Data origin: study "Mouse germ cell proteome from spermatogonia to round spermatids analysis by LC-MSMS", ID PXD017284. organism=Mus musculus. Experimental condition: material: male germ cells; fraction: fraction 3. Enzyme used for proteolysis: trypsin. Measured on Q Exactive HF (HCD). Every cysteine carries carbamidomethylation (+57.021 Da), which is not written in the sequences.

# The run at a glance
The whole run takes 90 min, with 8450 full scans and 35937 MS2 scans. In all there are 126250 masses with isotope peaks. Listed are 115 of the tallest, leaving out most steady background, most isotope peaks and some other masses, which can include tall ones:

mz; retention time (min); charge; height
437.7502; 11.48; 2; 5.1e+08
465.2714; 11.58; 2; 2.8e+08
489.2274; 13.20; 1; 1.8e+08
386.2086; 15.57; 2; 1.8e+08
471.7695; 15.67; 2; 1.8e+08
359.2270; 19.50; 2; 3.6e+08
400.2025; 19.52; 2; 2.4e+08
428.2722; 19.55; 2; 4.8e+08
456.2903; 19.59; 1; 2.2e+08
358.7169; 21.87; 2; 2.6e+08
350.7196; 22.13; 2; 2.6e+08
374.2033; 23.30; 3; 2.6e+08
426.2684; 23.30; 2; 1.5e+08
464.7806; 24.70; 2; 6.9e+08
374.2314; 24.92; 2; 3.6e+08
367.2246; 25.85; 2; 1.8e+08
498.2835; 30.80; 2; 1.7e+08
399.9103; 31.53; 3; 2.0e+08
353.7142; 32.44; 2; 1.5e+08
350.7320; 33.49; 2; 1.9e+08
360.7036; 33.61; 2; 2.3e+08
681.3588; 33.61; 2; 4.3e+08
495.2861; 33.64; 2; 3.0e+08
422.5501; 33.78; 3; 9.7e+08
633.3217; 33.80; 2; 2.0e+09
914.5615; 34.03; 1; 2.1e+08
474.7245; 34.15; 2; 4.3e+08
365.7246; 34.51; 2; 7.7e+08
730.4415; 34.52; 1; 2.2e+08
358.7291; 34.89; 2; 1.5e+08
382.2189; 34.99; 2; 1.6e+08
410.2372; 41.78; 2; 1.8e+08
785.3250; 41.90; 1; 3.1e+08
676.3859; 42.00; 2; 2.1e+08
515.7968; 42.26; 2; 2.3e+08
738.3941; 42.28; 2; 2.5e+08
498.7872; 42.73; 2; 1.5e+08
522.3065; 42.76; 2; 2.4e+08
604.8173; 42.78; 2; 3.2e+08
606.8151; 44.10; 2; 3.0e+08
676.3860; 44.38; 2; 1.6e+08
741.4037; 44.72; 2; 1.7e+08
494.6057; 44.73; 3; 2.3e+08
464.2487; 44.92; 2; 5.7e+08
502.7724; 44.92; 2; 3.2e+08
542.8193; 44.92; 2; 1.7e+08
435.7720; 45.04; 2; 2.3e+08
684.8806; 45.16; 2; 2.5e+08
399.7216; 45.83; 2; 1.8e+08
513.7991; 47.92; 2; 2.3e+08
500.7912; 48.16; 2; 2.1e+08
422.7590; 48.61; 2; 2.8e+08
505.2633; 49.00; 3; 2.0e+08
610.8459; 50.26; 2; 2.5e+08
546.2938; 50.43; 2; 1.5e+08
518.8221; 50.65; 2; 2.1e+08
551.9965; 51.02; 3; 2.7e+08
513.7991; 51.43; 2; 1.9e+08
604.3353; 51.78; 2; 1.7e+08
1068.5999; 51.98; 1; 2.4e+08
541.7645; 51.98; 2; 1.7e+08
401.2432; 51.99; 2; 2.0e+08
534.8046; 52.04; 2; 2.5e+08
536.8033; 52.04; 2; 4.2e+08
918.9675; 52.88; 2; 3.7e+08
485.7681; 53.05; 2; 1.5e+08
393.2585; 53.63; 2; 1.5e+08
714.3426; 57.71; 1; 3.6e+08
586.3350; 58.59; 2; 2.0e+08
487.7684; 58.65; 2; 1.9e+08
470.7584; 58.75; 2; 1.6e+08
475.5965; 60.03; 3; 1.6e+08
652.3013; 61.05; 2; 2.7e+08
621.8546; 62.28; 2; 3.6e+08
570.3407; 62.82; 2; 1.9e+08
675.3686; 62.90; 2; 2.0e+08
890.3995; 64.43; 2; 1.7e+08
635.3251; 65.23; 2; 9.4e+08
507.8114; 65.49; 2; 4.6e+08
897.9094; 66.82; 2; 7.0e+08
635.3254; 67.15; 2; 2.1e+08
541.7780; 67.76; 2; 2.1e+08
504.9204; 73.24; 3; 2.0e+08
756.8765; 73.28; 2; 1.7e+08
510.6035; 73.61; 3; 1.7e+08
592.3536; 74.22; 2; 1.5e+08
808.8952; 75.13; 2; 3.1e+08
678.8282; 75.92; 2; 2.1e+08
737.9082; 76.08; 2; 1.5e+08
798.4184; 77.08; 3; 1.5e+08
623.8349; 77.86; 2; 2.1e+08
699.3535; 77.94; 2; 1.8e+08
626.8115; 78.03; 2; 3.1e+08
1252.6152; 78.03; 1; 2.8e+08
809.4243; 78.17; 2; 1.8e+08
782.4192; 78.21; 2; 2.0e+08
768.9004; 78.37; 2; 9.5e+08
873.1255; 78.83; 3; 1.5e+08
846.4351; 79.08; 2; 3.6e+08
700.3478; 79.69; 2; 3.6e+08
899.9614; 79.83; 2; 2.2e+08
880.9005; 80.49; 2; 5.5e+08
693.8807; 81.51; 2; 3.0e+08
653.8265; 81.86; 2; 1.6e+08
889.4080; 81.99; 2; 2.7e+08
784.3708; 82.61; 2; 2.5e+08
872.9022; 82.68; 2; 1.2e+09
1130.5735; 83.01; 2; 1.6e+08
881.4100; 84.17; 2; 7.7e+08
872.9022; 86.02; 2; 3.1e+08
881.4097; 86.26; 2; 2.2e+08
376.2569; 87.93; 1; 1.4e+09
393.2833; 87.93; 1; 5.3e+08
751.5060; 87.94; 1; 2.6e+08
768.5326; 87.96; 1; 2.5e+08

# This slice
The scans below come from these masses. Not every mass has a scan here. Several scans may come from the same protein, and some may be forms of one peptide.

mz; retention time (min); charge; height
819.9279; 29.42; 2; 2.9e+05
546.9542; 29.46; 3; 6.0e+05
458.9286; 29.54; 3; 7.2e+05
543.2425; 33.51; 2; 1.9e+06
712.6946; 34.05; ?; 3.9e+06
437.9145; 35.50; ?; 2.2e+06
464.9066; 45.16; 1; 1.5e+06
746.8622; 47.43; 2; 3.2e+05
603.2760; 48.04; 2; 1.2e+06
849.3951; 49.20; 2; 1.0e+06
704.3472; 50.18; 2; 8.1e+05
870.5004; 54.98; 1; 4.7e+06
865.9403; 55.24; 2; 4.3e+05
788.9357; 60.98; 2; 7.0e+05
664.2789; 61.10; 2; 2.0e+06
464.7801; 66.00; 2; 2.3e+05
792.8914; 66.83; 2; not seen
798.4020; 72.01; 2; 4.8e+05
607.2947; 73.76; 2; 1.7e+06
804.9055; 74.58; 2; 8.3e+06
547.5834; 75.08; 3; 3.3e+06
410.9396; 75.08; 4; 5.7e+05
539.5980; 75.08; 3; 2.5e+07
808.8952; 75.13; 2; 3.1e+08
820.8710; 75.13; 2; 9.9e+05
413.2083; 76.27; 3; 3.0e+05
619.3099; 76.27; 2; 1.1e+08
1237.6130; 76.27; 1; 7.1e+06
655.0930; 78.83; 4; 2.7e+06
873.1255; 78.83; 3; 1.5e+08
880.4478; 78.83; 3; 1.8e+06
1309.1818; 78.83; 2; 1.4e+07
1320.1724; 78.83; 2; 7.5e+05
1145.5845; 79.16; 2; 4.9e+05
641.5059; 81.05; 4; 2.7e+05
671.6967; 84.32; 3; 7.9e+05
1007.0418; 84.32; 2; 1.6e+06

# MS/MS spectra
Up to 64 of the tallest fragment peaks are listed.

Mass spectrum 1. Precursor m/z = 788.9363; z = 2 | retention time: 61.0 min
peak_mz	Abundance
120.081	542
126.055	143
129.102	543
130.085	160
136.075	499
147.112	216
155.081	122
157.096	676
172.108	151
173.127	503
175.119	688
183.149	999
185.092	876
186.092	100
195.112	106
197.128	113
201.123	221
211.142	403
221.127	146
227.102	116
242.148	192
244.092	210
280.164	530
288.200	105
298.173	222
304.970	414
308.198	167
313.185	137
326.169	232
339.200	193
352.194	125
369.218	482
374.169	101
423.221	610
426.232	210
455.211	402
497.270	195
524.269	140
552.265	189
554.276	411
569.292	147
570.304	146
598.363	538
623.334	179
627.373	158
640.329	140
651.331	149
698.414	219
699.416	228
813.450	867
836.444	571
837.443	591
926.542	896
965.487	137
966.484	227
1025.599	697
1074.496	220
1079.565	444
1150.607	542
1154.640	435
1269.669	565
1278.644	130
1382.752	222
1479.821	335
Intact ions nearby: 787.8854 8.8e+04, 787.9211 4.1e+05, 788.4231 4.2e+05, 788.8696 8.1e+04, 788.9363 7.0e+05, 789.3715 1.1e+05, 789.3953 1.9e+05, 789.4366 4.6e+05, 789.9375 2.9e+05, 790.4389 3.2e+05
Fragment matches:
y1 175.119
y6 598.363
y7 699.416
y8 813.450
y9 926.542
y10 1025.599
y11 1154.640
y12 1269.669
y13 1382.752
y14 1479.821
b2 195.112
b3 308.198
b4 423.221
b5 552.265
b6 651.331
a5 524.269
a6 623.334
internal-PID 326.169
internal-INTP 426.232
internal-PIDE 455.211
internal-PIDEV 554.276
Sequences that fit:
  PPIDEVINTPGVVAR: 99%

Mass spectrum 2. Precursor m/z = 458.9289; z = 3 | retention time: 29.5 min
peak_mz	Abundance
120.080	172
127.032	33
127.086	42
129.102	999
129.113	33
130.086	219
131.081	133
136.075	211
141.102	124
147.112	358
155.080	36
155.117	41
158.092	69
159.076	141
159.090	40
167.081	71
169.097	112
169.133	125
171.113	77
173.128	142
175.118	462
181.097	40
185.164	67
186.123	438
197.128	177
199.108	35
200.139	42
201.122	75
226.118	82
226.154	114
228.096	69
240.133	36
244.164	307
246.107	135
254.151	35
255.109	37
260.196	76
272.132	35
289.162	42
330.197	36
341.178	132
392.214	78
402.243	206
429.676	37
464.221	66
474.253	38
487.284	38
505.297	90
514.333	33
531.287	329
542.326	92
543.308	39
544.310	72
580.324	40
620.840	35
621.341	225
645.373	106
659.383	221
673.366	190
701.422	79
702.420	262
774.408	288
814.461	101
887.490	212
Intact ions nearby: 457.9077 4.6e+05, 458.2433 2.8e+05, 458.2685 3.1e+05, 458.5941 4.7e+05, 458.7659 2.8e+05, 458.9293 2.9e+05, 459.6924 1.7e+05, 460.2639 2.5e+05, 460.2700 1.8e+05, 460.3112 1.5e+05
Fragment matches:
y1 175.118
y2 289.162
y3 402.243
y4 531.287
y5 659.383
y5^2 330.197
y6 774.408
y7 887.490
y9^2 544.310
b5 487.284
b10^2 543.308
y1-17 158.092
y2-17 272.132
b2-17 199.108
internal-SAS-18 228.096
internal-SAS 246.107
imm(R) 129.113
Sequences that fit:
  KSASILDKEINR at M+1: 99%

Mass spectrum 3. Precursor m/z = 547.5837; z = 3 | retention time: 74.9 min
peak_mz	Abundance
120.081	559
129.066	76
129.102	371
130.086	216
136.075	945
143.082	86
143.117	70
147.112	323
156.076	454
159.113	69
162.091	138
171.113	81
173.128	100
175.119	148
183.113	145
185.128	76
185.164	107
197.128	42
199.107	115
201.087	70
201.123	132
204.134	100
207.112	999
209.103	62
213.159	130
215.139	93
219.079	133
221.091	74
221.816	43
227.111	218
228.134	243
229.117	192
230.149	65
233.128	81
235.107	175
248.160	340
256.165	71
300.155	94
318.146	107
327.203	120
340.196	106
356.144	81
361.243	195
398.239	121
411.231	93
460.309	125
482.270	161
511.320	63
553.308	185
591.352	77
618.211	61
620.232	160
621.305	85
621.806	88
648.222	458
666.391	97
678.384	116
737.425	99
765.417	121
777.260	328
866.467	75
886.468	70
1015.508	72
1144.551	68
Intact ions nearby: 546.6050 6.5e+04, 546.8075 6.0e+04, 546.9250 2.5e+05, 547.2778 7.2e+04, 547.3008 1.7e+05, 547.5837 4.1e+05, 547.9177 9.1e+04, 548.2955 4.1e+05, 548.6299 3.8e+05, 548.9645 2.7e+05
Fragment matches:
y1 147.112
y2 248.160
y3 361.243
y4 460.309
y5 591.352
y6 678.384
y7 765.417
b2 235.107
b5 648.222
b6 777.260
y1-18 129.102
y1-17 130.086
y2-18 230.149
a2 207.112
a5 620.232
internal-VL-28 185.164
internal-LT-18 197.128
internal-EV-28 201.123
internal-VL 213.159
internal-LT 215.139
internal-SM 219.079
internal-EV 229.117
internal-SMV 318.146
imm(F) 120.081
imm(Y) 136.075
Sequences that fit:
  SFYPEEVSSMVLTK + an aluminium ion in place of three protons (+23.958 Da) (site open): 90%

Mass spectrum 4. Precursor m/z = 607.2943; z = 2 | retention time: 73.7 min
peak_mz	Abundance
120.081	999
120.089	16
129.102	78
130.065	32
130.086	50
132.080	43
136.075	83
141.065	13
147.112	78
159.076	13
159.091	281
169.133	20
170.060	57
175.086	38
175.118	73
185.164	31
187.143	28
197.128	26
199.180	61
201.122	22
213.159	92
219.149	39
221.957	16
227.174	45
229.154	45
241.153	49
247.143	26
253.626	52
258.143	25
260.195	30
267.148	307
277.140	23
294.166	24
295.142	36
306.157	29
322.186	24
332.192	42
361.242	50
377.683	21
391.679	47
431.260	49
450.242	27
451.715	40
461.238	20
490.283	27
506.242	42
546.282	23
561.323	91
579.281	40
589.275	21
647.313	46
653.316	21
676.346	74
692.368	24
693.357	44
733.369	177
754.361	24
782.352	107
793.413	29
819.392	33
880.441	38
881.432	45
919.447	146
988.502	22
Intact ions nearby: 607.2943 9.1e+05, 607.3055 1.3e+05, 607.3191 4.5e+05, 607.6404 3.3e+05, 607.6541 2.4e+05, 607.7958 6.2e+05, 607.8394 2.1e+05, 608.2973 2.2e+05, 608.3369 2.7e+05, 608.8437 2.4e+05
Fragment matches:
y1 147.112
y2 260.195
y3 361.242
y4 490.283
y5 561.323
y6 676.346
y7 733.369
y8 919.447
b2 295.142
y1-18 129.102
y1-17 130.086
y8-17^2 451.715
a2 267.148
imm(F) 120.081
imm(W) 159.091
Sequences that fit:
  FFWGN[+0.9840]AETLK: 99%

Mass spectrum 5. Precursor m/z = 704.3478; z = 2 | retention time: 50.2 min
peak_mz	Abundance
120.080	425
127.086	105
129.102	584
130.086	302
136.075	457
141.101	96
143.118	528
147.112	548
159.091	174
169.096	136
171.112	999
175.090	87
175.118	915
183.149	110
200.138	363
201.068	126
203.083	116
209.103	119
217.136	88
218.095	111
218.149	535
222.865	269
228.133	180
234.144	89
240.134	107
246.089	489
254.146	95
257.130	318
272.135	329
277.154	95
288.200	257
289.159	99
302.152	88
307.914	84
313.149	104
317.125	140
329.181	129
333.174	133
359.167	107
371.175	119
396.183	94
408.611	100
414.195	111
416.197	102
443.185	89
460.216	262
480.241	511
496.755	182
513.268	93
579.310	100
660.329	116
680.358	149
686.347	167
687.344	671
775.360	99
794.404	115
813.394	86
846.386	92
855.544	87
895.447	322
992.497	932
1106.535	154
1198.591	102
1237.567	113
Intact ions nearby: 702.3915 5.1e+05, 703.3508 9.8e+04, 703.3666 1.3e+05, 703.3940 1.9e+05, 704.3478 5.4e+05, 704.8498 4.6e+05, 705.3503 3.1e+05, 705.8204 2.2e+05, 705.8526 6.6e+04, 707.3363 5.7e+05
Fragment matches:
y1 147.112
y2 218.149
y3 333.174
y4 480.241
y5 579.310
y6 680.358
y7 794.404
y8 895.447
y9 992.497
y9^2 496.755
y10 1106.535
y11 1237.567
b2 171.112
b3 302.152
b4 416.197
y1-18 129.102
y1-17 130.086
y2-18 200.138
a2 143.118
internal-AM-28 175.090
internal-AM 203.083
internal-MN-28 218.095
internal-MN 246.089
internal-NPT 313.149
internal-AMN 317.125
internal-PTNT 414.195
internal-PTNTVF 660.329
imm(F) 120.080
Sequences that fit:
  VAMNPTNTVFDAK: 99%

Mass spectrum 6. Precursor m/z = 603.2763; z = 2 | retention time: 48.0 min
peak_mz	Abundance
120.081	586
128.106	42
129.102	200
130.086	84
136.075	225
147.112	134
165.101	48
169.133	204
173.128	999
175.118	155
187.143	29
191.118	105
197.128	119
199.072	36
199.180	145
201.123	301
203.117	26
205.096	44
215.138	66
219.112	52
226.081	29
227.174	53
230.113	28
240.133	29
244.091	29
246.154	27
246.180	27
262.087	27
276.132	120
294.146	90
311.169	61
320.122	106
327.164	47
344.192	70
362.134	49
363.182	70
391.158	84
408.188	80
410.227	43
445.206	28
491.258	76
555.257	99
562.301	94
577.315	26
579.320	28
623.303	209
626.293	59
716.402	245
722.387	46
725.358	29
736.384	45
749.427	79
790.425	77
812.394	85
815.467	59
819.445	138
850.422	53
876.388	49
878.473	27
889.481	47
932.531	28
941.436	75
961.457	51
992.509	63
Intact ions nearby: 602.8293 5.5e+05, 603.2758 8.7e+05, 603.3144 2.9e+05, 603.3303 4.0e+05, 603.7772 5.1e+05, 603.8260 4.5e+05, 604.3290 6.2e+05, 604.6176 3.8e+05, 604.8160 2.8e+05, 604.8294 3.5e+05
Fragment matches:
y1 147.112
y2 294.146
y3 408.188
y4 555.257
y5 626.293
y7 876.388
b2 201.123
y1-18 129.102
y1-17 130.086
y3-64 344.192
y3-17 391.158
y4-64 491.258
y6-64 725.358
y7-64 812.394
y8-64 941.436
a2 173.128
internal-AF-28 191.118
internal-AF 219.112
internal-NM[+15.9949] 262.087
imm(F) 120.081
imm(Y) 136.075
Sequences that fit:
  SLESYAFNM[+15.9949]K: 99%

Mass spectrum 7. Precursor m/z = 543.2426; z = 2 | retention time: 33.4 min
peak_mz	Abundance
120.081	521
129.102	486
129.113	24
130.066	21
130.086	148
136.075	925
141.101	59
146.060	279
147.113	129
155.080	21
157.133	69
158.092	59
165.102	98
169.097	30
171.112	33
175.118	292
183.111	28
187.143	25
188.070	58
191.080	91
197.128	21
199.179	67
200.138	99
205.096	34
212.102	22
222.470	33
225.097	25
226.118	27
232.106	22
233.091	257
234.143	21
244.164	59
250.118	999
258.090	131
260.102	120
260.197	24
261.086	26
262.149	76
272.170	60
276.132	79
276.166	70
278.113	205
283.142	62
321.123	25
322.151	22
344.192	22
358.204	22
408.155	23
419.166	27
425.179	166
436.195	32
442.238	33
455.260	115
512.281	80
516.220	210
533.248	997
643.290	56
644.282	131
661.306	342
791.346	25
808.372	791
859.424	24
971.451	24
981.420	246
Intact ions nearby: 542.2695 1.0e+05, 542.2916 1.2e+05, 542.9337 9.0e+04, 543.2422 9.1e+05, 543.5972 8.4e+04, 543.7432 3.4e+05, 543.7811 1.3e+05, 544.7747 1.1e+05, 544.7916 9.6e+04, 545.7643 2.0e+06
Fragment matches:
y1 175.118
y2 276.166
y3 436.195
y4 533.248
y5 661.306
y6 808.372
b2 278.113
b3 425.179
y1-17 158.092
y3-17 419.166
y4-17 516.220
y5-18 643.290
y5-17 644.282
y5-18^2 322.151
y6-17 791.346
b2-18 260.102
b2-17 261.086
b3-17 408.155
a2 250.118
internal-QP 226.118
internal-PC 258.090
internal-FQ 276.132
imm(F) 120.081
imm(R) 129.113
imm(Y) 136.075
Sequences that fit:
  NYFQPCTR: 99%

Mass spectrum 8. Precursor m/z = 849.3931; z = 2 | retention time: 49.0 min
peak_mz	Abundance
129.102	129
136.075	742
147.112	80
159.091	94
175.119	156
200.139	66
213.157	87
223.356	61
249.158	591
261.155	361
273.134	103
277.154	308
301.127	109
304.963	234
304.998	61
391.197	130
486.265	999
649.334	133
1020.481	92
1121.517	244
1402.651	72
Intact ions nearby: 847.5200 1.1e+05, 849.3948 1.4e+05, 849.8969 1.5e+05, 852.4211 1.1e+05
Fragment matches:
y1 147.112
y3 261.155
y5 486.265
y6 649.334
y9 1020.481
y10 1121.517
b2 277.154
b3 391.197
y1-18 129.102
a2 249.158
internal-NW-28 273.134
internal-NW 301.127
imm(Y) 136.075
imm(W) 159.091
Sequences that fit:
  YINWTEQNYPQGGK: 99%

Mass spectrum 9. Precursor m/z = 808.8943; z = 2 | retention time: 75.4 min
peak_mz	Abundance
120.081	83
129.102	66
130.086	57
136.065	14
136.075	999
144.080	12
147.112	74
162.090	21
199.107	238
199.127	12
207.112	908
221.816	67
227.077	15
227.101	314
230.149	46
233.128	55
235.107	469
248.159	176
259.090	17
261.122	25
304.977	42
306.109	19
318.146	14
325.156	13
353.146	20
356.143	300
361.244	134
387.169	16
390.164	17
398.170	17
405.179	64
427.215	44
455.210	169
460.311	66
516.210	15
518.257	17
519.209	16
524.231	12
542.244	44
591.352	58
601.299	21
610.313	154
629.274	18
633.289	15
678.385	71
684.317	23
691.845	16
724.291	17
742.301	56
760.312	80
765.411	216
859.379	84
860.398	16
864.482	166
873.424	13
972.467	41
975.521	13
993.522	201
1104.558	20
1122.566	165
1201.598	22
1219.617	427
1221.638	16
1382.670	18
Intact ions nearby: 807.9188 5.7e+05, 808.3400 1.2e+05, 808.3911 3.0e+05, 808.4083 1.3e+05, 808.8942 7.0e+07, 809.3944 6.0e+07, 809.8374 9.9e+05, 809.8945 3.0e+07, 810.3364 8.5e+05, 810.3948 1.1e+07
Relative to scan 3, the neutral mass is about 23.96 Da lighter. The peaks in common include scan 3's b2, y1, y2, y3, y4, y5, y6 and y7.
Fragment matches:
y1 147.112
y2 248.159
y3 361.244
y4 460.311
y5 591.352
y6 678.385
y7 765.411
y8 864.482
y9 993.522
y10 1122.566
y11 1219.617
y11^2 610.313
y12 1382.670
y12^2 691.845
b2 235.107
b3 398.170
y1-18 129.102
y1-17 130.086
y2-18 230.149
y9-18 975.521
y10-18 1104.558
y11-18 1201.598
a2 207.112
internal-PE-28 199.107
internal-PE 227.101
internal-YP-28 233.128
internal-EE 259.090
internal-YP 261.122
internal-SSM 306.109
internal-SMV 318.146
internal-PEE 356.143
internal-YPE 390.164
internal-VSSM 405.179
internal-PEEV 455.210
internal-YPEE 519.209
internal-PEEVS 542.244
internal-PEEVSS 629.274
imm(F) 120.081
imm(Y) 136.075
Sequences that fit:
  SFYPEEVSSMVLTK: 99%

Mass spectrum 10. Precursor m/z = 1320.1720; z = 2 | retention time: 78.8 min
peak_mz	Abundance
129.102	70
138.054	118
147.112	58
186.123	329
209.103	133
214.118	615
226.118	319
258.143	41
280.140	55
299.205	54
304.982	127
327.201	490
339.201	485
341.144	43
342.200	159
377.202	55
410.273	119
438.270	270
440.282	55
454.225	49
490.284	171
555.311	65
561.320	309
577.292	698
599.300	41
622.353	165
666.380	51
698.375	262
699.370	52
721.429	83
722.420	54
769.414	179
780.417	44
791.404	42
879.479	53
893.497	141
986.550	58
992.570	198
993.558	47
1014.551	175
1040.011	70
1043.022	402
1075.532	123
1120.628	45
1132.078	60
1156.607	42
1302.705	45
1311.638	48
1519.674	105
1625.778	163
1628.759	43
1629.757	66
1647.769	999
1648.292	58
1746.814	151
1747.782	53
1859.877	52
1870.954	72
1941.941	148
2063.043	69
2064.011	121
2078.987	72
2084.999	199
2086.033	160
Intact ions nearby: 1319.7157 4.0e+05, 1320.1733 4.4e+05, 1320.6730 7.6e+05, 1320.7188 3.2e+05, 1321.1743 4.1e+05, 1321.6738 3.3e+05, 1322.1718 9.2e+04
Fragment matches:
y1 147.112
y3 377.202
y4 490.284
y5 561.320
y6 698.375
y7 769.414
y17 1647.769
y18 1746.814
y21 2084.999
y21^2 1043.022
b2 214.118
b3 327.201
b4 440.282
b5 555.311
b7 780.417
b8 893.497
b9 992.570
b20 1941.941
b21 2078.987
b21^2 1040.011
b22^2 1075.532
b23^2 1132.078
y1-18 129.102
y2-18 258.143
y17-18 1629.757
a2 186.123
a3 299.205
precursor-17^2 1311.638
internal-AH 209.103
internal-PQ 226.118
internal-AHA 280.140
internal-PQL 339.201
internal-DPQ 341.144
internal-LLD 342.200
internal-PQLV 438.270
internal-LDPQ 454.225
Sequences that fit:
  NVLLDPQLVPGGGASEMAVAHALTEK, carrying a sodium ion in place of a proton (+21.982 Da) at an undetermined site: 90%

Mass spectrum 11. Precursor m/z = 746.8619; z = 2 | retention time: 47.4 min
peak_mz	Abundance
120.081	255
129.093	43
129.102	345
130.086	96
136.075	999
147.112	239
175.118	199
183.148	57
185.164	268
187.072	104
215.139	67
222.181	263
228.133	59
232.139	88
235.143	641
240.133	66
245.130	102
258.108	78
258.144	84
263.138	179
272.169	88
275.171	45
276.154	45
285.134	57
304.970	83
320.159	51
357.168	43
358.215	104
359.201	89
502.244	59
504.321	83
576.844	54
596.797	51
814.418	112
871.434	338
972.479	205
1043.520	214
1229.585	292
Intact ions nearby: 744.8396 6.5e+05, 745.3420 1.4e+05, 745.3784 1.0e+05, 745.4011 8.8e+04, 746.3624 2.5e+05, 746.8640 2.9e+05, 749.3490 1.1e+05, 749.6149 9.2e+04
Fragment matches:
y1 175.118
y2 272.169
y3 359.201
y7 814.418
y8 871.434
y9 972.479
y10 1043.520
y12 1229.585
b2 263.138
b3 320.159
b2-18 245.130
a2 235.143
internal-GE 187.072
internal-GEA 258.108
imm(Y) 136.075
Sequences that fit:
  YVGEATGPTAWSPR at M+1: 99%

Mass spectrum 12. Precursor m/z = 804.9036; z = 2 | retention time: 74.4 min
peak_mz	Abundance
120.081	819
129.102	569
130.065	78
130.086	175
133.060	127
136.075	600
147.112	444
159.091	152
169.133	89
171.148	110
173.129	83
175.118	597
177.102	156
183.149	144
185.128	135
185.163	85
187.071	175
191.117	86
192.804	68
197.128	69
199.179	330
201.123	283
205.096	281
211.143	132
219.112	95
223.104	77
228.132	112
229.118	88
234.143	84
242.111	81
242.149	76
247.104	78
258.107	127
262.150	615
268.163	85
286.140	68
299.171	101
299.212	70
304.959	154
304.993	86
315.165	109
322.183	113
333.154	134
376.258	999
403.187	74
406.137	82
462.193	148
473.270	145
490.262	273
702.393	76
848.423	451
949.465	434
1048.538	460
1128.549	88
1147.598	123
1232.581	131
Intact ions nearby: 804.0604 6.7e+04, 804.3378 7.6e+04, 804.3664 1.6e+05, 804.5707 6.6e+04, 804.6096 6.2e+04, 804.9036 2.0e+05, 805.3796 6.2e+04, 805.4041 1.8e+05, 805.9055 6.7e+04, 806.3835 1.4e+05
Fragment matches:
y1 175.118
y2 262.150
y7 848.423
y8 949.465
y9 1048.538
y10 1147.598
b2 205.096
b3 333.154
b4 462.193
a2 177.102
imm(F) 120.081
Sequences that fit:
  GFQEVVTPNIFN[+0.9840]SR: 80%
  GFQEVVTPN[+0.9840]IFNSR: 15%
Localization is not certain.

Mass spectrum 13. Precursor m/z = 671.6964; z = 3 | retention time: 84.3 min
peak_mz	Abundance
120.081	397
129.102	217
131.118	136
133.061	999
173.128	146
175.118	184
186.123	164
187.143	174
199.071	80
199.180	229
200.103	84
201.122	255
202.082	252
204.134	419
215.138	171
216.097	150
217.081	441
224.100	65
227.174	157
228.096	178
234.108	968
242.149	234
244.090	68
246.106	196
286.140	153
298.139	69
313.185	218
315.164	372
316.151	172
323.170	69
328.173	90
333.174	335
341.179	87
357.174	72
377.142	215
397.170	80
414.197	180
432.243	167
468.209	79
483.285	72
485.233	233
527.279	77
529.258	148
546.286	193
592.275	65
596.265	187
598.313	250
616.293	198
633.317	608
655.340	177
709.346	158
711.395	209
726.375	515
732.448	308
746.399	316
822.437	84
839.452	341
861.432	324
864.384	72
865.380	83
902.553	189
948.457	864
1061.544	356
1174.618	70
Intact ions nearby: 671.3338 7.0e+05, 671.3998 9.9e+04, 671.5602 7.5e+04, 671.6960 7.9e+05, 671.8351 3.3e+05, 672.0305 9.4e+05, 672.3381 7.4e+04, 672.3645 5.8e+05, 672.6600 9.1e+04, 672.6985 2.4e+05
Fragment matches:
y2 204.134
y3 333.174
y4 432.243
y5 546.286
y6 633.317
y7 746.399
y8 861.432
y9 948.457
y10 1061.544
y11 1174.618
b2 242.149
b3 357.174
b4 414.197
b5 527.279
b6 655.340
b7 726.375
b8 839.452
y1-18 129.102
y2-18 186.123
y3-18 315.164
y3-17 316.151
y5-17 529.258
y6-17 616.293
b4-17 397.170
b7-17 709.346
b8-17 822.437
internal-IS-28 173.128
internal-LL-28 199.180
internal-QA 200.103
internal-IS 201.122
internal-SN 202.082
internal-QN[+0.9840]-28 216.097
internal-LL 227.174
internal-QN[+0.9840] 244.090
internal-N[+0.9840]GL 286.140
internal-LQA 313.185
Sequences that fit:
  LQN[+0.9840]GLQALLISDLSNVEGK: 98%

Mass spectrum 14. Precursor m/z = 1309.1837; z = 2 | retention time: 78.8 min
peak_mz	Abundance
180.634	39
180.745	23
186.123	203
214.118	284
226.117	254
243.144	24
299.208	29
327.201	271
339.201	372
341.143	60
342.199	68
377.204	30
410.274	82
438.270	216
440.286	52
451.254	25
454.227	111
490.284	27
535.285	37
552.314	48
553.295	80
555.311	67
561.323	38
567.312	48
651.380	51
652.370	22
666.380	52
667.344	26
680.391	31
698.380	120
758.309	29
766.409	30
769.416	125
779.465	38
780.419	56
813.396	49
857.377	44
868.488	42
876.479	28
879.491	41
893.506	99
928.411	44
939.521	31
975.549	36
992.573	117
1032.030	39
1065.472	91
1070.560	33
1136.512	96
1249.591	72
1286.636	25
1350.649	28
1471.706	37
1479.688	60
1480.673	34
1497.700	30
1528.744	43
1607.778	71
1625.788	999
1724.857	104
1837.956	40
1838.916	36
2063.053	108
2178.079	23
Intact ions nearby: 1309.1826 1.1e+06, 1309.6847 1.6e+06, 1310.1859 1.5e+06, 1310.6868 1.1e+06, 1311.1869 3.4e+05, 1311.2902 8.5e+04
Relative to scan 10, this peptide measures about 21.98 Da lighter. Shared peaks include scan 10's b7, b8, b9, y3, y4, y5, y6 and y7. Shifted by that mass, divided by the ion's charge: scan 10's y17 to 1625.788, y18 to 1724.857, y21 to 2063.053, y21^2 to 1032.030.
Fragment matches:
y3 377.204
y4 490.284
y5 561.323
y6 698.380
y7 769.416
y8 868.488
y9 939.521
y10 1070.560
y12 1286.636
y15 1471.706
y16 1528.744
y17 1625.788
y17^2 813.396
y18 1724.857
y19 1837.956
y21 2063.053
y21^2 1032.030
y22 2178.079
b2 214.118
b3 327.201
b4 440.286
b5 555.311
b6 652.370
b7 780.419
b8 893.506
b9 992.573
y17-18 1607.778
b8-17 876.479
b9-17 975.549
a2 186.123
a3 299.208
internal-PQ 226.117
internal-PQL 339.201
internal-DPQ 341.143
internal-LLD 342.199
internal-PQLV 438.270
internal-LDPQ 454.227
Sequences that fit:
  NVLLDPQLVPGGGASEMAVAHALTEK: 99%

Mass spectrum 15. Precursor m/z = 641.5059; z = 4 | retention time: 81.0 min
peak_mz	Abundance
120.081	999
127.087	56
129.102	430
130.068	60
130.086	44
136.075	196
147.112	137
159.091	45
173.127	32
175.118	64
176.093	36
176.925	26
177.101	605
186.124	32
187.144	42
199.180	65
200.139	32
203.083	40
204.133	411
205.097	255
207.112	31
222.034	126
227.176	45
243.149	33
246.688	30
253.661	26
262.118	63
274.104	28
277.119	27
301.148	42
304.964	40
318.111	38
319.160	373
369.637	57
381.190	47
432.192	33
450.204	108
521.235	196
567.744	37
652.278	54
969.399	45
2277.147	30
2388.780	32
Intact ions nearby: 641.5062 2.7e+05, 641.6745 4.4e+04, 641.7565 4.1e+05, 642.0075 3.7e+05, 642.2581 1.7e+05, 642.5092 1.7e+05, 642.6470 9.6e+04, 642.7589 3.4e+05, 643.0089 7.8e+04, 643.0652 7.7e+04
Fragment matches: no assignments
Sequences that fit: no confident match

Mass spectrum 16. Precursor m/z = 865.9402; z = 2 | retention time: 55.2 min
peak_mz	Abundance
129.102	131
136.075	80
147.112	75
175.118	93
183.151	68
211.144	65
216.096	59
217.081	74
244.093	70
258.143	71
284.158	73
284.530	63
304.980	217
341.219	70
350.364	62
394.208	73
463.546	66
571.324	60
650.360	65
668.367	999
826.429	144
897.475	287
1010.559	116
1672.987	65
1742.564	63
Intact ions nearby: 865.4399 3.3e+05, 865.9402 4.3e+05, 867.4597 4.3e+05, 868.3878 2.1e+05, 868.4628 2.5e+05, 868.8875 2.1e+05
Fragment matches:
y1 147.112
y6 668.367
y9 897.475
y10 1010.559
b2 217.081
y1-18 129.102
y2-17 258.143
internal-APPQ 394.208
Sequences that fit:
  ESLTASMLASAPPQAQK at M+1: 90%

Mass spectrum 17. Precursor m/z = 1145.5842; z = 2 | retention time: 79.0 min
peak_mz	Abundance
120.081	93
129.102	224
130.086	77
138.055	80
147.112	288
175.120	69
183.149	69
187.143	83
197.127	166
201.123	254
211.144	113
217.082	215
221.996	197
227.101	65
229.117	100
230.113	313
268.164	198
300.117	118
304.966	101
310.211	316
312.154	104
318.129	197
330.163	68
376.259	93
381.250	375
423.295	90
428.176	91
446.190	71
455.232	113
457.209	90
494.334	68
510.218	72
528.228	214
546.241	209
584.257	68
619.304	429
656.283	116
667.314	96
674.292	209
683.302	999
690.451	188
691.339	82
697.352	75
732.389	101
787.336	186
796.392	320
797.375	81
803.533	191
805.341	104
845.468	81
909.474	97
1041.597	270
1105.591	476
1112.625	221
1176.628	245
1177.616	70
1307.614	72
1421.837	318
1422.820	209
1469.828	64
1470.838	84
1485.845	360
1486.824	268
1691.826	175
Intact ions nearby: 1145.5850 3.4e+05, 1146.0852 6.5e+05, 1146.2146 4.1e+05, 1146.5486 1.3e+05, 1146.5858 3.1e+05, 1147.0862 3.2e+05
Fragment matches:
y1 147.112
y3 457.209
y5 683.302
y6 796.392
y7 909.474
y9 1105.591
y10 1176.628
y13 1485.845
b2 229.117
b3 330.163
b5 546.241
b6 674.292
b7 805.341
y1-18 129.102
y1-17 130.086
y5-64 619.304
y6-64 732.389
y7-64 845.468
y9-64 1041.597
y10-64 1112.625
y13-64 1421.837
b3-18 312.154
b5-18 528.228
b6-18 656.283
b7-18 787.336
a2 201.123
internal-PL-28 183.149
internal-PV 197.127
internal-PL 211.144
internal-TD 217.082
internal-PE 227.101
internal-TQ 230.113
internal-VAP 268.164
internal-TDT-18 300.117
internal-PLV 310.211
internal-TDT 318.129
internal-PLVA 381.250
internal-PVIL 423.295
internal-TDTQ 446.190
Sequences that fit:
  EVTDTQMPLVAPVILPEM[+15.9949]YK: 99%

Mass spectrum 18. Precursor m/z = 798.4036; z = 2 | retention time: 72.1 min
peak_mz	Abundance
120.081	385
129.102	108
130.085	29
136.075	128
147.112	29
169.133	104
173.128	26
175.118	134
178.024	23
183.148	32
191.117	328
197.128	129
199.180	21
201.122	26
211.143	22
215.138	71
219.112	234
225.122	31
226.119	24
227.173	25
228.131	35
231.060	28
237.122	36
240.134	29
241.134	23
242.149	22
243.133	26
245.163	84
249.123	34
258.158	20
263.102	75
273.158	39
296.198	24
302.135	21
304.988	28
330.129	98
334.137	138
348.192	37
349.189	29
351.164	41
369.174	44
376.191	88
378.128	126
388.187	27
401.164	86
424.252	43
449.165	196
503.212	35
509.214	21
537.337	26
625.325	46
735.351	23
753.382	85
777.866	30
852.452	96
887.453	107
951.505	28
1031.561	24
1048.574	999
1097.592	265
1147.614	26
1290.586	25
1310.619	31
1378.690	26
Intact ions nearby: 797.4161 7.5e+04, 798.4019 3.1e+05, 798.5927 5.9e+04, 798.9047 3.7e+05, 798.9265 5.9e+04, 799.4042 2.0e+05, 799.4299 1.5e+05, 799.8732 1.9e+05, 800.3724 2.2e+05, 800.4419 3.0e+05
Fragment matches:
y1 175.118
y5 625.325
y6 753.382
y7 852.452
y9 1048.574
b2 219.112
b3 334.137
b4 449.165
a2 191.117
internal-VP-28 169.133
internal-VP 197.128
internal-VQ 228.131
internal-DD 231.060
internal-QI 242.149
internal-FD 263.102
internal-VPV 296.198
internal-DDV 330.129
internal-FDD 378.128
internal-PVVQ 424.252
internal-PVVQI 537.337
imm(F) 120.081
imm(Y) 136.075
Sequences that fit:
  AFDDVPVVQIYSSR: 99%

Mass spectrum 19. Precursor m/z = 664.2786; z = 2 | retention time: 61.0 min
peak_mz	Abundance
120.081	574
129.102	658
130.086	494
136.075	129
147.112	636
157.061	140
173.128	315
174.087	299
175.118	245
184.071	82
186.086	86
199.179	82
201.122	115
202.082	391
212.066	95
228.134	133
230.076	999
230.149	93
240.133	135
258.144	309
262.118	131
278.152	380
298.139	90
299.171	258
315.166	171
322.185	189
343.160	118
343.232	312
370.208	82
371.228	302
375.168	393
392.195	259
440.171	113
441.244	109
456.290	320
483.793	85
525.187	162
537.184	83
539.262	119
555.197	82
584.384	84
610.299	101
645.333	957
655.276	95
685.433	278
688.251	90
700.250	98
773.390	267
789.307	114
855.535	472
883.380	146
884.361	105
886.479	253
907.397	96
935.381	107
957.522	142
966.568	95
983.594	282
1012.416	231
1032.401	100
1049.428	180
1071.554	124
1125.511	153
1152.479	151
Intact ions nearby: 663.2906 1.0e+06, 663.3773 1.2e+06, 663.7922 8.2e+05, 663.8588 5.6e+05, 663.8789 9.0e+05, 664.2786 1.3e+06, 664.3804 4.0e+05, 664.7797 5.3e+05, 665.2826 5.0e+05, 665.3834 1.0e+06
Fragment matches:
y1 147.112
y2 278.152
y3 392.195
y4 539.262
y5 610.299
b2 202.082
b3 315.166
b5 555.197
y1-18 129.102
y1-17 130.086
y3-17 375.168
b2-18 184.071
b3-17 298.139
b5-18 537.184
b6-18 700.250
b9-18 1032.401
a2 174.087
precursor-18^2 655.276
imm(F) 120.081
imm(Y) 136.075
Sequences that fit:
  NSLESYAFNMK and an aluminium ion in place of three protons (+23.958 Da), position not fixed by the fragments: 90%

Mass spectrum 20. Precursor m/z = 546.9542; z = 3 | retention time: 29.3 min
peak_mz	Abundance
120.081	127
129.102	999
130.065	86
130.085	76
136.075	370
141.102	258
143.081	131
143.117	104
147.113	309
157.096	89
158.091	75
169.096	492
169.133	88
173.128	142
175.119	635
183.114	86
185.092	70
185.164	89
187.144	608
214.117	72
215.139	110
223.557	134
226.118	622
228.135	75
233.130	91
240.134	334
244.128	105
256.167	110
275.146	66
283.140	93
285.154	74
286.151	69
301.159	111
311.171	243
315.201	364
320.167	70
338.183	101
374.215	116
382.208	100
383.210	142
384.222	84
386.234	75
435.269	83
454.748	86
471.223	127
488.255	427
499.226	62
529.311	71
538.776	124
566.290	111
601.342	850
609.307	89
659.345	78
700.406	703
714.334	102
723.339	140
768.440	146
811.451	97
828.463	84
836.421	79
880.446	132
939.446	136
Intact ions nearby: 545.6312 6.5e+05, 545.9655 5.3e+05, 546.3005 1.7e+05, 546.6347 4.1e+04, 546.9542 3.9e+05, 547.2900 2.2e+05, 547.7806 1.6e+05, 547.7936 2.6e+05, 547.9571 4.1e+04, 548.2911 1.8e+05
Fragment matches:
y1 175.119
y3 374.215
y4 488.255
y5 601.342
y6 700.406
y7 828.463
b2 244.128
b8 714.334
b10 939.446
y1-17 158.091
y2-17 286.151
y4-17 471.223
y8-17^2 454.748
b2-18 226.118
internal-GPQ 283.140
internal-GPQV 382.208
internal-KSPA 384.222
Sequences that fit:
  DKSPATGGPQVLNAQR: 98%

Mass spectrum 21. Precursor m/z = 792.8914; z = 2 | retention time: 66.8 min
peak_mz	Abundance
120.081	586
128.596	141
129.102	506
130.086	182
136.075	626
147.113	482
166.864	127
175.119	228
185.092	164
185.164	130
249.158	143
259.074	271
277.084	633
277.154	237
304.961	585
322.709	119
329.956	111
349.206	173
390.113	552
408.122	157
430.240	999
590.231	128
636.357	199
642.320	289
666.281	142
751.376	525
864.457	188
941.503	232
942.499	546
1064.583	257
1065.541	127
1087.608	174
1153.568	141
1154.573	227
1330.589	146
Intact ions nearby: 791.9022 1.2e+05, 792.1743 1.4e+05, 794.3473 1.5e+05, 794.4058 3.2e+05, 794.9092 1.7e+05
Fragment matches:
y1 147.113
y3 349.206
y6 636.357
y7 751.376
y8 864.457
y10 1064.583
b2 277.084
b3 408.122
y1-18 129.102
y1-17 130.086
b2-18 259.074
b3-18 390.113
b5-18 590.231
Sequences that fit:
  EM[+15.9949]MLSIIN[+0.9840]SSITTK: 98%

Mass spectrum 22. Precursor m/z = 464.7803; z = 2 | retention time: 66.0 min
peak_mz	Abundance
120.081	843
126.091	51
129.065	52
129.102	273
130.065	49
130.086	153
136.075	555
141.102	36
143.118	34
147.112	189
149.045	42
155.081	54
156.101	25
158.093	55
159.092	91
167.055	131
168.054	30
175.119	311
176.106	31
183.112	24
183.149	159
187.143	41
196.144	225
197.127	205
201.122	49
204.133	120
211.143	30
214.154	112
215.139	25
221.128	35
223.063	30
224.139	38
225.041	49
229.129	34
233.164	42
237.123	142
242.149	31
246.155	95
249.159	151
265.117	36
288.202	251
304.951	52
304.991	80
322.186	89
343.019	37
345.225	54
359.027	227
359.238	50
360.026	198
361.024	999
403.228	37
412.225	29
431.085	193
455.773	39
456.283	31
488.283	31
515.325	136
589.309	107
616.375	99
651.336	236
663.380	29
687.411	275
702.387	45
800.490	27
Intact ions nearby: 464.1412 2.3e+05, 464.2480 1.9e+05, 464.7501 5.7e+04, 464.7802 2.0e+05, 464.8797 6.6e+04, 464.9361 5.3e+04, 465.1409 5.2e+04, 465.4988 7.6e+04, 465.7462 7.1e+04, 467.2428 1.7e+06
Fragment matches:
y1 175.119
y2 246.155
y5 616.375
y6 687.411
y7 800.490
b2 242.149
y1-17 158.093
y2-17 229.129
b2-18 224.139
a2 214.154
precursor-18^2 455.773
Sequences that fit:
  QIALEKAR: 80%
  QIASIIQR: 5%
Different peptides fit this precursor.

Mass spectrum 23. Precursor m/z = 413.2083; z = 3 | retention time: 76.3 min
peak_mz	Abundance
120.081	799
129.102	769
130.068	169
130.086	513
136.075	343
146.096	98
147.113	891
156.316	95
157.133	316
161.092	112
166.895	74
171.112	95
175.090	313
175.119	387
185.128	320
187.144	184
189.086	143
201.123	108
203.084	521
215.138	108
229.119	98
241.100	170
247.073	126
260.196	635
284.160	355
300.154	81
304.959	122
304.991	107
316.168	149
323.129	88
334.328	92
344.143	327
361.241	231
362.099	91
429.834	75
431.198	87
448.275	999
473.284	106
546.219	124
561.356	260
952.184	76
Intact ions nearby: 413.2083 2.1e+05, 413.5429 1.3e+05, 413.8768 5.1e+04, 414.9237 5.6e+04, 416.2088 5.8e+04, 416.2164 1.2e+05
Fragment matches:
y1 147.113
y2 260.196
y3 361.241
y4 448.275
y5 561.356
b2 203.084
b3 316.168
b4 431.198
b5 546.219
y1-18 129.102
y1-17 130.086
a2 175.090
internal-AL-28 157.133
internal-ST-28 161.092
internal-AL 185.128
internal-TL-28 187.144
internal-ST 189.086
internal-IS 201.123
internal-TL 215.138
internal-LD 229.119
internal-DM 247.073
internal-ALD 300.154
internal-LDD 344.143
internal-DDM 362.099
Sequences that fit:
  MALDDMISTLK: 99%

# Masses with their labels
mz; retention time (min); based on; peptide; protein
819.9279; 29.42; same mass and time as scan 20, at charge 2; DKSPATGGPQVLNAQR; Bub1b
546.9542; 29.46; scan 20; DKSPATGGPQVLNAQR; Bub1b
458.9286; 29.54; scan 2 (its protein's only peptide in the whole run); KSASILDKEINR at M+1; Smc6 (rests on one peptide)
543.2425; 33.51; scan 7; NYFQPCTR; Nbn
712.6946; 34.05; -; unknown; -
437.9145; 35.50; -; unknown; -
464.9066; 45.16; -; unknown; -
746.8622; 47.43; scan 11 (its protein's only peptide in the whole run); YVGEATGPTAWSPR at M+1; Snapc2 (rests on one peptide)
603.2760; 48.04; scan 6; SLESYAFNM[+15.9949]K; Hspa8
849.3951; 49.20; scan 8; YINWTEQNYPQGGK; Bub1b
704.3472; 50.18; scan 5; VAMNPTNTVFDAK; Hspa8
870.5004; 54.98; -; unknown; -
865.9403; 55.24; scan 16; ESLTASMLASAPPQAQK at M+1; a variant or close relative of Pabpc1
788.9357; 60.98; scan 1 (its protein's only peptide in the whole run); PPIDEVINTPGVVAR; Kpna1 (rests on one peptide)
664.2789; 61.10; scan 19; NSLESYAFNMK plus an aluminium ion in place of three protons (+23.958 Da), site not determined; Hspa8
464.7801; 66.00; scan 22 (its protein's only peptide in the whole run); QIALEKAR (uncertain); Gbp5, if the peptide is right (rests on one peptide)
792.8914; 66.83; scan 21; EM[+15.9949]MLSIIN[+0.9840]SSITTK; Cct3
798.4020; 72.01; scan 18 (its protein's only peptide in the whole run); AFDDVPVVQIYSSR; Clasp1 (rests on one peptide)
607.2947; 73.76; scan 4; FFWGN[+0.9840]AETLK; Nrdc
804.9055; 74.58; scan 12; GFQEVVTPNIFN[+0.9840]SR (site uncertain); Tars1
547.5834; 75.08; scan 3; SFYPEEVSSMVLTK with an aluminium ion in place of three protons (+23.958 Da) (unlocalised); Hspa8
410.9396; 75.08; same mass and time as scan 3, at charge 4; SFYPEEVSSMVLTK and an aluminium ion in place of three protons (+23.958 Da), position not fixed by the fragments; Hspa8
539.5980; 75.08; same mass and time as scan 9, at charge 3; SFYPEEVSSMVLTK; Hspa8
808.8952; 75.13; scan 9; SFYPEEVSSMVLTK; Hspa8
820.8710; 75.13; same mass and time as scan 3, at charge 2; SFYPEEVSSMVLTK, carrying an aluminium ion in place of three protons (+23.958 Da) at an undetermined site; Hspa8
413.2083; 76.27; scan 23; MALDDMISTLK; Cct3
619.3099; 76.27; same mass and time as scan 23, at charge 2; MALDDMISTLK; Cct3
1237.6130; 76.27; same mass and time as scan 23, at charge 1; MALDDMISTLK; Cct3
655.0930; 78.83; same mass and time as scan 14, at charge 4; NVLLDPQLVPGGGASEMAVAHALTEK; Cct3
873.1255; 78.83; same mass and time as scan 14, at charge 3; NVLLDPQLVPGGGASEMAVAHALTEK; Cct3
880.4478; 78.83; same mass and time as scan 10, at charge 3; NVLLDPQLVPGGGASEMAVAHALTEK + a sodium ion in place of a proton (+21.982 Da) (site open); Cct3
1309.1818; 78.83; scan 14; NVLLDPQLVPGGGASEMAVAHALTEK; Cct3
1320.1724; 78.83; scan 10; NVLLDPQLVPGGGASEMAVAHALTEK with a sodium ion in place of a proton (+21.982 Da) (unlocalised); Cct3
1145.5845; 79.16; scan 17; EVTDTQMPLVAPVILPEM[+15.9949]YK; Ipo9
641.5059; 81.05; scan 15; unknown; -
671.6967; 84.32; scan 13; LQN[+0.9840]GLQALLISDLSNVEGK; Nrdc
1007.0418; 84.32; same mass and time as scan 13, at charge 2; LQN[+0.9840]GLQALLISDLSNVEGK; Nrdc

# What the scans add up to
- Scans 3, 5, 6, 9 and 19: 4 peptides of Heat shock cognate 71 kDa protein (Hspa8, P63017). These scans cover residues 59-71, 113-126 and 540-550 of its 646 residues.
- Scans 4 and 13: 2 peptides of Nardilysin (Nrdc, Q8BHG1). These scans cover residues 115-133 and 354-363 of its 1161 residues.
- Scans 8 and 20: 2 peptides of Mitotic checkpoint serine/threonine-protein kinase BUB1 beta (Bub1b, Q9Z1S0). These scans cover residues 75-88 and 533-548 of its 1052 residues.
- Scans 10, 14, 21 and 23: 3 peptides of T-complex protein 1 subunit gamma (Cct3, P80318). These scans cover residues 128-138, 150-163 and 400-425 of its 545 residues.